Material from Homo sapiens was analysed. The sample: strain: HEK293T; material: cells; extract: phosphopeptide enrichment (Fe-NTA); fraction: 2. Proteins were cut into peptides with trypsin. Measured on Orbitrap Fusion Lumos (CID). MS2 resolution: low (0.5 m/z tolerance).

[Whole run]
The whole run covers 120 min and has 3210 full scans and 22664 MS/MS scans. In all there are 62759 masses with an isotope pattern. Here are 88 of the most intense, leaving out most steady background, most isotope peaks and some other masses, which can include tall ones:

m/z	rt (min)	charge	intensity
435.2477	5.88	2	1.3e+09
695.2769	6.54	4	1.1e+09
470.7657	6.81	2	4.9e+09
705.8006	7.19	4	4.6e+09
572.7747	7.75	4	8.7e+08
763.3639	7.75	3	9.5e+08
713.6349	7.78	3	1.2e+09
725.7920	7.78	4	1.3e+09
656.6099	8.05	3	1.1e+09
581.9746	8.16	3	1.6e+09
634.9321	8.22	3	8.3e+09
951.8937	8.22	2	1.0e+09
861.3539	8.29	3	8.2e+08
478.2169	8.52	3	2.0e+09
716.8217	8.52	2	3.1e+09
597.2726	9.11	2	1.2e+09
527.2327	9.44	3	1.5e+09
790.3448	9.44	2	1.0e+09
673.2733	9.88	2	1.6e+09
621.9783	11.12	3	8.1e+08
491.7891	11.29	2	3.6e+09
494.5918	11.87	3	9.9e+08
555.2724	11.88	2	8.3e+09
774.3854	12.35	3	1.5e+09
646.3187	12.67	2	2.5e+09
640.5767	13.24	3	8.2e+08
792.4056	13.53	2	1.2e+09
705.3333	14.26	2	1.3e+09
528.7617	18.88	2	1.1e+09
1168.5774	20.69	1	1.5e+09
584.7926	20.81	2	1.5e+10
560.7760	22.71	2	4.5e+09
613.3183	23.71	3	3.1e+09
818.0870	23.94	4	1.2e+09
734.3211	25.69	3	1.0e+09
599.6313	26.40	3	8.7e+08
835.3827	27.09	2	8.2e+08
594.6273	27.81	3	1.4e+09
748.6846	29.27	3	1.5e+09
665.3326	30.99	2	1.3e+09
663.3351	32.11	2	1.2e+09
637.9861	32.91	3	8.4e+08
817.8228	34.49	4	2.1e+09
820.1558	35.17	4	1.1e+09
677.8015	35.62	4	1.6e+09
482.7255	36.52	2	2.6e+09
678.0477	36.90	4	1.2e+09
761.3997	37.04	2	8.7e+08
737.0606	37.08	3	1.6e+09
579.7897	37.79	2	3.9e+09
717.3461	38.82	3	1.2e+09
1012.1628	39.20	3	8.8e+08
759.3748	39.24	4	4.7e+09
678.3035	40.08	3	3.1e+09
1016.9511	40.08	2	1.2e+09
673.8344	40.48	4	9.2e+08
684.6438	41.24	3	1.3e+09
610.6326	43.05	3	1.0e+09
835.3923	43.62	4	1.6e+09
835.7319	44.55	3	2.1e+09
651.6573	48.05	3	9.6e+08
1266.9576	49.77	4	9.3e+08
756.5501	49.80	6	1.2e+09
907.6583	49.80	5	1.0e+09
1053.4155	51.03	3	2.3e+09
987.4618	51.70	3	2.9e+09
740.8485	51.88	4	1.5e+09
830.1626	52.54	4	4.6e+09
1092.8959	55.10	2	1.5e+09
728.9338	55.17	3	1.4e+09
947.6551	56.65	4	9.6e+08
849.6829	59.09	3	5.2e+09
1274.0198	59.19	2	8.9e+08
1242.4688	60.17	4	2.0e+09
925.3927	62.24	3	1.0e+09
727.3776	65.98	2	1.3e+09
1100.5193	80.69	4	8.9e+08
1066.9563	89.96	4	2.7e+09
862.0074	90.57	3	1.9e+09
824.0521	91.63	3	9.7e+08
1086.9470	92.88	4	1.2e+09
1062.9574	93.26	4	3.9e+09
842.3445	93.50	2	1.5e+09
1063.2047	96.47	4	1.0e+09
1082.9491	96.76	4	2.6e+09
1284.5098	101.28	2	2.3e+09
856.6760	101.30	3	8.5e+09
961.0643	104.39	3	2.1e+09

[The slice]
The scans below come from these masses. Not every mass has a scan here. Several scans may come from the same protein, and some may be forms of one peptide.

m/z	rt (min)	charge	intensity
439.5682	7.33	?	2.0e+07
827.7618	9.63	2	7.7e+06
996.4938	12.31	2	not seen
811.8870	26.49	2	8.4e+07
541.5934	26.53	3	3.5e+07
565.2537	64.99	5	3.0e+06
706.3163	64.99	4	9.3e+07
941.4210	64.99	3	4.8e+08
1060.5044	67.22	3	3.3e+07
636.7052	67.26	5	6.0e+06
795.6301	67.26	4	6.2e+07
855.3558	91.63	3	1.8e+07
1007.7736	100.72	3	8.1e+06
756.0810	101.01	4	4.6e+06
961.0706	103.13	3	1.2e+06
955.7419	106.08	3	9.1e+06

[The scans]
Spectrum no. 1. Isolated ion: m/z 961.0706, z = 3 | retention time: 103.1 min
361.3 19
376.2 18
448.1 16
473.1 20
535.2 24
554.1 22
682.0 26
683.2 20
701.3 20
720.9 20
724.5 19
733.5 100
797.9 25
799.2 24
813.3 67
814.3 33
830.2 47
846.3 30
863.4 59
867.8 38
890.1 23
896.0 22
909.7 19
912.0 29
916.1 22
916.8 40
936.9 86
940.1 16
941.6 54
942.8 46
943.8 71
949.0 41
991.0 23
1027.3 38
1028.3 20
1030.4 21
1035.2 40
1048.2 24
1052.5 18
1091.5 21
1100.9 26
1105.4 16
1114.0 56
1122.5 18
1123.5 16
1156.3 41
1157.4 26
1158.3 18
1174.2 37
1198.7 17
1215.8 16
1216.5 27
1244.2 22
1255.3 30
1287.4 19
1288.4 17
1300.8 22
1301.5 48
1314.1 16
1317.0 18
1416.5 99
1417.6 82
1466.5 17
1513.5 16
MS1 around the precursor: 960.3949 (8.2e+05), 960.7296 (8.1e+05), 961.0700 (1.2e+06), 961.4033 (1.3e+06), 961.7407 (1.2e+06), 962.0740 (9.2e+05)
Assignments:
448.1 → y4+
535.2 → y5+ +S
682.0 → y6+ +M(+15.99)
813.3 → y7+ +M
1027.3 → y9+ +DV
1156.3 → y10+ +E
1255.3 → y11+ +V
733.5 → y13++ +PI
797.9 → y14++ +E
799.2 → b5+
1287.4 → b9+
1416.5 → b10+ +E
1513.5 → b11+ +P
863.4 → b13++ +IV
1035.2 → b16++ +EDV
1100.9 → b17++ +M
1174.2 → b18++ +M(+15.99)
701.3 → b5-H3PO4+
830.2 → b6-H3PO4+
1091.5 → b17-H2O++
814.3 → y7+ isotope
1028.3 → y9+ isotope
1157.4 → y10+ isotope
1288.4 → b9+ isotope
1417.6 → b10+ isotope
Match: (+229.16)-GTS(+79.97)LMEDDEEPIVEDVMM(+15.99)SSEGR - favoured; alternatively (+229.16)-GT(+79.97)SLMEDDEEPIVEDVMM(+15.99)SSEGR - outside chance; alternatively (+229.16)-GT(+79.97)SLMEDDEEPIVEDVM(+15.99)MSSEGR - outside chance
These differ only in where the modification sits.

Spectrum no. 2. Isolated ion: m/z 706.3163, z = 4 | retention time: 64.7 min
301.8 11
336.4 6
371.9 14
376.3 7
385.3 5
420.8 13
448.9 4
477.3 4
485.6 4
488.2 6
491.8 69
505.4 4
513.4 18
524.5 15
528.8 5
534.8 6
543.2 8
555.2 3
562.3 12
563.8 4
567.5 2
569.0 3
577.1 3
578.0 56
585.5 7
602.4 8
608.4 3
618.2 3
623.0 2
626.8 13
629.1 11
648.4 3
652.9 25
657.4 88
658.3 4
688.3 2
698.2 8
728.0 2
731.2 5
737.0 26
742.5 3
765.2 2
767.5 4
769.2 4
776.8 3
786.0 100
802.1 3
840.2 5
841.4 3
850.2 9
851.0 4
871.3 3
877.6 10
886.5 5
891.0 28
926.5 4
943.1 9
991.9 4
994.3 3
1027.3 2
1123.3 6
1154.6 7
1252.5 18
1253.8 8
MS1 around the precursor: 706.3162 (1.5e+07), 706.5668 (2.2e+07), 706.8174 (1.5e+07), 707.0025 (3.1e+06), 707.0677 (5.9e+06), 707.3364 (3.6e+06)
Assignments:
376.3 → y1+ +K(+229.16)
505.4 → y2+ +E
602.4 → y3+ +P
301.8 → y3++
769.2 → y4+ +S(+79.97)
420.8 → y5++ +A
657.4 → y10++
786.0 → y12++ +PC(+57.02)
850.2 → y13++ +E
488.2 → b2+ +(+229.16)-EE
698.2 → b4+ +PL
562.3 → b7++ +S(+79.97)EE
1252.5 → b8+ +E
336.4 → y4-H3PO4++
742.5 → y5-H3PO4+
371.9 → y5-H3PO4++
608.4 → y10-H3PO4++
737.0 → y12-H3PO4++
767.5 → b5-H3PO4+
1154.6 → b8-H3PO4+
578.0 → b8-H3PO4++
891.0 → b13-H2O++
886.5 → b14-H3PO4++
943.1 → b15-H3PO4++
Match: (+229.16)-EEPLS(+79.97)EEEPC(+57.02)TSTAIAS(+79.97)PEK(+229.16) - secure

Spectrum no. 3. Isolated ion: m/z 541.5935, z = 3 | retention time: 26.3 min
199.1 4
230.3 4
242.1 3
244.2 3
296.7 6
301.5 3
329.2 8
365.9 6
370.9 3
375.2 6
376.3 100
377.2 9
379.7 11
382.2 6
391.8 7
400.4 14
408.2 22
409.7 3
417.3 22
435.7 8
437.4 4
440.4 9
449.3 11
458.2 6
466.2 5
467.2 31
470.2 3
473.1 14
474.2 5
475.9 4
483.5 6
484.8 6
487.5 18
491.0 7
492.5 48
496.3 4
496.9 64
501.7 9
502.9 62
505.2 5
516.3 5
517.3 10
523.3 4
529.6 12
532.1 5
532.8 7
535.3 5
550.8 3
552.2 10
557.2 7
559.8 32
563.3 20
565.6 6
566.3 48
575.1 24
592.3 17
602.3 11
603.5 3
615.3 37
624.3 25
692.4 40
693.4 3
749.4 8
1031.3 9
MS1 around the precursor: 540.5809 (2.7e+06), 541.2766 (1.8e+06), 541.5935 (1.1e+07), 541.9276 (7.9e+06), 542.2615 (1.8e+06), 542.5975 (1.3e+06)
Assignments:
376.3 → y1+ +K(+229.16)
592.3 → y3+ +SE
296.7 → y3++
466.2 → y6++ +GS(+79.97)D
329.2 → b1+ +(+229.16)-V
400.4 → b2+ +A
692.4 → b4+ +YE
749.4 → b5+ +G
375.2 → b5++
516.3 → b7++ +S(+79.97)D
559.8 → b8++ +S
624.3 → b9++ +E
417.3 → y6-H3PO4++
382.2 → b2-H2O+
409.7 → b6-H3PO4++
467.2 → b7-H3PO4++
550.8 → b8-H2O++
615.3 → b9-H2O++
535.3 → a3+
563.3 → b3+ or y8-H3PO4++
377.2 → y1+ isotope
693.4 → b4+ isotope
Match: (+229.16)-VAYEGS(+79.97)DSEK(+229.16) - secure

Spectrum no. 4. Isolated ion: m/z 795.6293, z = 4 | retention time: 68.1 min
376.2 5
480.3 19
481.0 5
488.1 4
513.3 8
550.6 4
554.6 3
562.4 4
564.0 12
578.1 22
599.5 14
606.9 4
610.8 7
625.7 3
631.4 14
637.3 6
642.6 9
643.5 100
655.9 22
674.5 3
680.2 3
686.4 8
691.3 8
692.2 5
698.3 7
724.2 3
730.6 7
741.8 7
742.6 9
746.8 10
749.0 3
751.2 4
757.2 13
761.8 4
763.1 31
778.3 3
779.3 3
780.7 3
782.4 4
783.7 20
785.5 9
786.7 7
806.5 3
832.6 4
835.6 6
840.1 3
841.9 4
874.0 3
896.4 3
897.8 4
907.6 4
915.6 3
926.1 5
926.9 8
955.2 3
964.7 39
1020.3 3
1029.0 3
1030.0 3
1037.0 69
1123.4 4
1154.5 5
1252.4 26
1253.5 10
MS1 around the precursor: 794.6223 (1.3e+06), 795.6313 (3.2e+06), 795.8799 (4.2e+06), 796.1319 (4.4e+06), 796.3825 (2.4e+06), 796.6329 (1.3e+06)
Compared with scan 2, the neutral mass is about 357.25 Da heavier. Recurring here: scan 2's b4+, b8+ and y1+. Shifted by that mass, divided by the ion's charge: that scan's y3++ to 480.3 (y4++ here), y5++ to 599.5 (y6++ here), y12++ to 964.7 (y13++ here).
Assignments:
376.2 → y1+ +K(+229.16)
480.3 → y4++ +PEK(+229.16)
564.0 → y5++ +S(+79.97)
599.5 → y6++ +A
655.9 → y7++ +I
691.3 → y8++ +A
785.5 → y10++ +ST
964.7 → y13++ +PC(+57.02)T
643.5 → y13+++
698.3 → b4+
1123.4 → b7+ +S(+79.97)EE
1252.4 → b8+ +E
550.6 → y6-H3PO4++
606.9 → y7-H3PO4++
642.6 → y8-H3PO4++
915.6 → y13-H3PO4++
896.4 → b6-H3PO4+
513.3 → b7-H3PO4++
1154.5 → b8-H3PO4+
578.1 → b8-H3PO4++
757.2 → b11-H3PO4++
1253.5 → b8+ isotope
Match: (+229.16)-EEPLS(+79.97)EEEPC(+57.02)TSTAIAS(+79.97)PEK(+229.16)K(+229.16) - secure

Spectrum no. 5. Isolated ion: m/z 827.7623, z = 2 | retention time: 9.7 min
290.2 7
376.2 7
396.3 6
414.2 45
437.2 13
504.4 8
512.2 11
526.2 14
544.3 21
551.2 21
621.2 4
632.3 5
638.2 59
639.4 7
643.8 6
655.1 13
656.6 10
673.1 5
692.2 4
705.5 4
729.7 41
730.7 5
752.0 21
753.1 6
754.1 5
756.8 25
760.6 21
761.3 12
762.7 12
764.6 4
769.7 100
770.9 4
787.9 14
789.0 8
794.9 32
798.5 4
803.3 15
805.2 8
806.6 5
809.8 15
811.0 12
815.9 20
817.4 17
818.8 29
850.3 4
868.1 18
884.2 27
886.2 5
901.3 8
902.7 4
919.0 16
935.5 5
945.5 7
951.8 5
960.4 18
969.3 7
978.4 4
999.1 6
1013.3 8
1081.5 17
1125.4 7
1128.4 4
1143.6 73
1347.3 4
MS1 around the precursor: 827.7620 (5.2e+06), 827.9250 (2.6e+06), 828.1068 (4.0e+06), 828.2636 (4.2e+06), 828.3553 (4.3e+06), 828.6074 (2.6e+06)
Assignments: nothing assigned
Match: no confident match

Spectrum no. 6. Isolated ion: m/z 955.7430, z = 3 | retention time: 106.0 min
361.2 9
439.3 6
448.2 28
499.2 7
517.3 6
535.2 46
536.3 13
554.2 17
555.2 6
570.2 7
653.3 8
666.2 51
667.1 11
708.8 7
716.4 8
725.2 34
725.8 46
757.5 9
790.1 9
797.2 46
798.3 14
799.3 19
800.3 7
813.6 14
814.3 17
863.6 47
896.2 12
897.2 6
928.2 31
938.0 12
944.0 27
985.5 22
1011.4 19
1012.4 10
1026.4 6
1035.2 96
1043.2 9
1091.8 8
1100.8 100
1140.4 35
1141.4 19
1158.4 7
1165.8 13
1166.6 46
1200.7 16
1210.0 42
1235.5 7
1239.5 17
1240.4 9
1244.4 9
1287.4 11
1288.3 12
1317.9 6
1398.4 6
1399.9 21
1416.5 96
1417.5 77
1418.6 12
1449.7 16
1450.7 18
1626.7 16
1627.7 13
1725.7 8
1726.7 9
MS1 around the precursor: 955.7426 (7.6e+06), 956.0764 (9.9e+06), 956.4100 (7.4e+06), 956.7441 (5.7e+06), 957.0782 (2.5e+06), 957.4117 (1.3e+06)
Assignments:
361.2 → y3+ +EGR
448.2 → y4+ +S
535.2 → y5+ +S
666.2 → y6+ +M
797.2 → y7+ +M
896.2 → y8+ +V
1011.4 → y9+ +D
1140.4 → y10+ +E
1449.7 → y13+ +PIV
725.8 → y13++
790.1 → y14++ +E
555.2 → b3+ +(+229.16)-GTS(+79.97)
799.3 → b5+ +LM
1158.4 → b8+ +EDD
1287.4 → b9+ +E
1416.5 → b10+ +E
757.5 → b11++ +P
1626.7 → b12+ +I
1725.7 → b13+ +V
863.6 → b13++
928.2 → b14++ +E
985.5 → b15++ +D
1035.2 → b16++ +V
1100.8 → b17++ +M
1165.8 → b18++ +M
1210.0 → b19++ +S
1317.9 → b21++ +SE
517.3 → y5-H2O+
716.4 → y13-H2O++
570.2 → b4-H3PO4+
1398.4 → b10-H2O+
1200.7 → b19-H2O++
814.3 → b13-H3PO4++ or b12++
1239.5 → y11+ or y21++
1244.4 → b20-H2O++ or b20-NH3++
536.3 → y5+ isotope
667.1 → y6+ isotope
798.3 → y7+ isotope
800.3 → b5+ isotope
897.2 → y8+ isotope
1012.4 → y9+ isotope
1141.4 → y10+ isotope
1417.5 → b10+ isotope
1450.7 → y13+ isotope
1726.7 → b13+ isotope
Match: (+229.16)-GTS(+79.97)LMEDDEEPIVEDVMMSSEGR - favoured; alternatively (+229.16)-GT(+79.97)SLMEDDEEPIVEDVMMSSEGR - outside chance
These differ only in where the modification sits.

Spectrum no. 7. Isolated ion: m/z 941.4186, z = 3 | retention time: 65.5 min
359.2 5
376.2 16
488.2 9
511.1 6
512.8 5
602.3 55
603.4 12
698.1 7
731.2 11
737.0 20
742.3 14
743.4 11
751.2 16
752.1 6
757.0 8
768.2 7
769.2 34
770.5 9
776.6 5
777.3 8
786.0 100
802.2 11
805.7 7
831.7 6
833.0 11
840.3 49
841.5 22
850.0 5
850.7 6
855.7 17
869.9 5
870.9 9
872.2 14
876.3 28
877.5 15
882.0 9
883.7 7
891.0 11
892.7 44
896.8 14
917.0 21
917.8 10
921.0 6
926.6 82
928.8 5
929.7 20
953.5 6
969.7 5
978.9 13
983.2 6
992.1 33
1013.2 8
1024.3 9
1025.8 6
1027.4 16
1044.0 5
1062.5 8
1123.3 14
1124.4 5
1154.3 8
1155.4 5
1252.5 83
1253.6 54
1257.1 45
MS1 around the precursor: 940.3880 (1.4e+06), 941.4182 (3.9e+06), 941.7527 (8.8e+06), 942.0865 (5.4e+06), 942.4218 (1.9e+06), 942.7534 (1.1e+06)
Same neutral mass as scan 2, in a different charge state. Recurring here: scan 2's b2+, b8+, y1+, y3+, y4+ and y12++.
Assignments:
376.2 → y1+ +K(+229.16)
602.3 → y3+ +PE
769.2 → y4+ +S(+79.97)
840.3 → y5+ +A
953.5 → y6+ +I
1024.3 → y7+ +A
512.8 → y7++
786.0 → y12++
359.2 → b1+ +(+229.16)-E
488.2 → b2+ +E
1123.3 → b7+
1252.5 → b8+ +E
805.7 → b11++ +PC(+57.02)T
992.1 → b15++
742.3 → y5-H3PO4+
757.0 → b11-H3PO4++
891.0 → b13-H2O++
737.0 → y12-H3PO4++ or y11++
926.6 → b14-H2O++ or y7-H3PO4+
1027.4 → b16++ or y8-H3PO4+
603.4 → y3+ isotope
841.5 → y5+ isotope
1124.4 → b7+ isotope
1253.6 → b8+ isotope
Match: (+229.16)-EEPLS(+79.97)EEEPC(+57.02)TSTAIAS(+79.97)PEK(+229.16) - probable

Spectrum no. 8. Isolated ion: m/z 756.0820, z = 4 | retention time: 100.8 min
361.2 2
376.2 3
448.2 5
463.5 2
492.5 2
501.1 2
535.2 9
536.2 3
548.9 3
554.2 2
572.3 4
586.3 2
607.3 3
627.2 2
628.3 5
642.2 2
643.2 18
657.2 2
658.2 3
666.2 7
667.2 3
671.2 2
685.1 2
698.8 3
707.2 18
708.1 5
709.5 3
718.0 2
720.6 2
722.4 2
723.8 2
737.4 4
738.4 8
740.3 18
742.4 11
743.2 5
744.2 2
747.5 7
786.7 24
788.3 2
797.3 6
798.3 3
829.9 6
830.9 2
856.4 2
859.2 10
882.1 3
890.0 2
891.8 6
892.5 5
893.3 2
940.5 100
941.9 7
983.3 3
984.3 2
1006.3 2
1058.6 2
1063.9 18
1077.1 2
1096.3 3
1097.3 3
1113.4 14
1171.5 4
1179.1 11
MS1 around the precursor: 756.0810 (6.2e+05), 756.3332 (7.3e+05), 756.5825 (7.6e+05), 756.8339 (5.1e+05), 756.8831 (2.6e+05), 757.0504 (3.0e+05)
Assignments:
448.2 → y4+
535.2 → y5+ +S
666.2 → y6+ +M
797.3 → y7+ +M
891.8 → b13++
1113.4 → b17++
786.7 → b12-H3PO4++ or b11++
1063.9 → b16++ or b17-H3PO4++
536.2 → y5+ isotope
667.2 → y6+ isotope
798.3 → y7+ isotope
Match: (+229.16)-RGTS(+79.97)LMEDDEEPIVEDVMMSSEGR - favoured; alternatively (+229.16)-RGT(+79.97)SLMEDDEEPIVEDVMMSSEGR - outside chance
These differ only in where the modification sits.

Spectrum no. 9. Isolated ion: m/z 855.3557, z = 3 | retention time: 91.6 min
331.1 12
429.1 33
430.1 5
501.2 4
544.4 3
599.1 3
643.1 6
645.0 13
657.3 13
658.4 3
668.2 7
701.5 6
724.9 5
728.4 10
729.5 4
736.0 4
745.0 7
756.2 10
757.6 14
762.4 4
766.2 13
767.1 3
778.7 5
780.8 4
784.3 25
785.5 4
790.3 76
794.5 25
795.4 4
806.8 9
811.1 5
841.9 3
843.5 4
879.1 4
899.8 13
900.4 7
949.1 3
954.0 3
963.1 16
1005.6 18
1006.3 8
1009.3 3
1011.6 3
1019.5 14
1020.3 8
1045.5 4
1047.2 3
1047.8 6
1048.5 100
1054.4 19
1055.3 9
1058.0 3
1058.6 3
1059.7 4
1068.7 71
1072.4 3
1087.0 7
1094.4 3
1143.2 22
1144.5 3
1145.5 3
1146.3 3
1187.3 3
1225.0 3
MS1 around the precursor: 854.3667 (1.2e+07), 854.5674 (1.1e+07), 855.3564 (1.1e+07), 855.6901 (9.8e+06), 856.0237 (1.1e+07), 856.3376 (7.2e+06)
Assignments:
429.1 → y3+ +SS(+79.97)R
599.1 → y5+ +GI
766.2 → y6+ +S(+79.97)
1145.5 → y9+ +S(+79.97)VI
544.4 → b3+ +(+229.16)-NSL
657.3 → b4+ +L
728.4 → b5+ +A
1072.4 → b9+
645.0 → b11++ +DT
843.5 → b14++ +MS(+79.97)V
899.8 → b15++ +I
1068.7 → b18++ +S(+79.97)GI
331.1 → y3-H3PO4+
501.2 → y5-H3PO4+
668.2 → y6-H3PO4+
1054.4 → b9-H2O+
745.0 → b13-H3PO4++
963.1 → b17-H3PO4++
1019.5 → b18-H3PO4++
430.1 → y3+ isotope
658.4 → b4+ isotope
729.5 → b5+ isotope
767.1 → y6+ isotope
1055.3 → b9-H2O+ isotope
Match: (+229.16)-NSLLAGGDDDTMS(+79.97)VIS(+79.97)GISS(+79.97)R - uncertain; alternatively (+229.16)-NSLLAGGDDDTMS(+79.97)VIS(+79.97)GIS(+79.97)SR - outside chance; alternatively (+229.16)-NSLLAGGDDDT(+79.97)MSVIS(+79.97)GISS(+79.97)R - outside chance
These differ only in where the modification sits.

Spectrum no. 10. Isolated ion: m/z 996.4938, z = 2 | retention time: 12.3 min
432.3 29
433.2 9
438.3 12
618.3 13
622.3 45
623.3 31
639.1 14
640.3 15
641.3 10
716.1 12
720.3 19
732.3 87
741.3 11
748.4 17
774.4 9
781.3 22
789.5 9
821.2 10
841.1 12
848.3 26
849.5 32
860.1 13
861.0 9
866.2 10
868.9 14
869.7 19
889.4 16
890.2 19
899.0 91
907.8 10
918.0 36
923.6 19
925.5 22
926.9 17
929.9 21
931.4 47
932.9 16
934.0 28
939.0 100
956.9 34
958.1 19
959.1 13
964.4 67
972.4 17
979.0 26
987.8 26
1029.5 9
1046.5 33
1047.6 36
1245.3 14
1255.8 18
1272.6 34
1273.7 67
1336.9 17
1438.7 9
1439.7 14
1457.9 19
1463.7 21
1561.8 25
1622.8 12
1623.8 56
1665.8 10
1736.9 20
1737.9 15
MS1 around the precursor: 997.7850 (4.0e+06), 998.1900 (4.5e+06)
Assignments:
720.3 → y6+
849.5 → y7+ +E
781.3 → y12++
432.3 → b2+ +(+229.16)-SD
618.3 → b4+ +GE
1046.5 → b6+ +AK(+229.16)
1272.6 → b8+ +PE
438.3 → y4-H3PO4+
622.3 → y6-H3PO4+
639.1 → y10-H3PO4++
732.3 → y12-H3PO4++
789.5 → y13-H3PO4++
1029.5 → b6-NH3+
1255.8 → b8-NH3+
1438.7 → b10-H2O+
1439.7 → b10-NH3+
1622.8 → b12-H3PO4+
987.8 → precursor-H2O++
433.2 → b2+ isotope
Match: (+229.16)-SDGEAK(+229.16)PEPSPS(+79.97)PR - favoured; alternatively (+229.16)-SDGEAK(+229.16)PEPS(+79.97)PSPR - outside chance
These differ only in where the modification sits.

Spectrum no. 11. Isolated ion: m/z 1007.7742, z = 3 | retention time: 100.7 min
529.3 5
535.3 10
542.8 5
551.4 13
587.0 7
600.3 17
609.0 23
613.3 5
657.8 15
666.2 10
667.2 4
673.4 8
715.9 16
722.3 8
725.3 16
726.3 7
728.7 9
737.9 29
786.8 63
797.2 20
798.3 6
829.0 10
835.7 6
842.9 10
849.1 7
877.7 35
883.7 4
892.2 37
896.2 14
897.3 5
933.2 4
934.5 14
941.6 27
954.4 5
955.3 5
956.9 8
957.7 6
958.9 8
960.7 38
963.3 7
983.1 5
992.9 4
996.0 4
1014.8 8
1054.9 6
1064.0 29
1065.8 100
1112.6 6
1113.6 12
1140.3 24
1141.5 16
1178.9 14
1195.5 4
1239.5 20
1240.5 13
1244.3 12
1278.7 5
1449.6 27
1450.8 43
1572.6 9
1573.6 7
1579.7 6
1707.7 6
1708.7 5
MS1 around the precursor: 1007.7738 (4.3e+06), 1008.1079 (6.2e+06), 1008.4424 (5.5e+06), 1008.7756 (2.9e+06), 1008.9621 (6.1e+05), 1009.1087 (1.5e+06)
Assignments:
535.3 → y5+
666.2 → y6+ +M
797.2 → y7+ +M
896.2 → y8+ +V
1140.3 → y10+ +ED
1449.6 → y13+ +PIV
725.3 → y13++
1707.7 → y15+ +EE
955.3 → b6+
542.8 → b7++ +E
600.3 → b8++ +D
657.8 → b9++ +D
722.3 → b10++ +E
1572.6 → b11+ +E
941.6 → b14++ +PIV
1178.9 → b18++
1244.3 → b19++ +M
613.3 → b4-H3PO4+
551.4 → b8-H3PO4++
609.0 → b9-H3PO4++
673.4 → b10-H3PO4++
737.9 → b11-H3PO4++
842.9 → b13-H3PO4++
956.9 → b15-H3PO4++
1014.8 → b16-H3PO4++
1195.5 → b19-H3PO4++
786.8 → b11++ or b12-H3PO4++
892.2 → b13++ or b14-H3PO4++
1064.0 → b17-H3PO4++ or b16++
1239.5 → y11+ or y21++
667.2 → y6+ isotope
798.3 → y7+ isotope
897.3 → y8+ isotope
1573.6 → b11+ isotope
1708.7 → y15+ isotope
Match: (+229.16)-RGTS(+79.97)LMEDDEEPIVEDVMMSSEGR - favoured; alternatively (+229.16)-RGT(+79.97)SLMEDDEEPIVEDVMMSSEGR - outside chance
These differ only in where the modification sits.

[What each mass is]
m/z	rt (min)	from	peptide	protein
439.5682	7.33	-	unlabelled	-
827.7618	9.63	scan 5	unlabelled	-
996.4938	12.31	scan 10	(+229.16)-SDGEAK(+229.16)PEPSPS(+79.97)PR (site uncertain)	DNMT1
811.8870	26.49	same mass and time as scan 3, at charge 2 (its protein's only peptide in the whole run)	(+229.16)-VAYEGS(+79.97)DSEK(+229.16)	NTHL1 (rests on one peptide)
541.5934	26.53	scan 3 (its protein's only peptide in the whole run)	(+229.16)-VAYEGS(+79.97)DSEK(+229.16)	NTHL1 (rests on one peptide)
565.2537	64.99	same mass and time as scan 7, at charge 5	(+229.16)-EEPLS(+79.97)EEEPC(+57.02)TSTAIAS(+79.97)PEK(+229.16)	NOP58
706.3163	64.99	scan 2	(+229.16)-EEPLS(+79.97)EEEPC(+57.02)TSTAIAS(+79.97)PEK(+229.16)	NOP58
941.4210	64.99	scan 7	(+229.16)-EEPLS(+79.97)EEEPC(+57.02)TSTAIAS(+79.97)PEK(+229.16)	NOP58
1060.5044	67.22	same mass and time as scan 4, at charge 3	(+229.16)-EEPLS(+79.97)EEEPC(+57.02)TSTAIAS(+79.97)PEK(+229.16)K(+229.16)	NOP58
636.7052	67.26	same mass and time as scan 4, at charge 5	(+229.16)-EEPLS(+79.97)EEEPC(+57.02)TSTAIAS(+79.97)PEK(+229.16)K(+229.16)	NOP58
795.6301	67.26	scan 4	(+229.16)-EEPLS(+79.97)EEEPC(+57.02)TSTAIAS(+79.97)PEK(+229.16)K(+229.16)	NOP58
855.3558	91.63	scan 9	(+229.16)-NSLLAGGDDDTMS(+79.97)VIS(+79.97)GISS(+79.97)R (site uncertain)	STAG2
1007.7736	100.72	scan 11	(+229.16)-RGTS(+79.97)LMEDDEEPIVEDVMMSSEGR (site uncertain)	STAG2
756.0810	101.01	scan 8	(+229.16)-RGTS(+79.97)LMEDDEEPIVEDVMMSSEGR (site uncertain)	STAG2
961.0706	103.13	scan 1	(+229.16)-GTS(+79.97)LMEDDEEPIVEDVMM(+15.99)SSEGR (site uncertain)	STAG2
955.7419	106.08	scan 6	(+229.16)-GTS(+79.97)LMEDDEEPIVEDVMMSSEGR (site uncertain)	STAG2

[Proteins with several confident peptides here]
- Scans 1, 6, 8, 9 and 11: 3 peptides of Cohesin subunit SA-2 (STAG2, Q8N3U4). These scans cover residues 1046-1066 and 1158-1181 of its 1231 residues.
- Scans 2, 4 and 7: 2 peptides of Nucleolar protein 58 (NOP58, Q9Y2X3). These scans cover residues 498-518 of its 529 residues.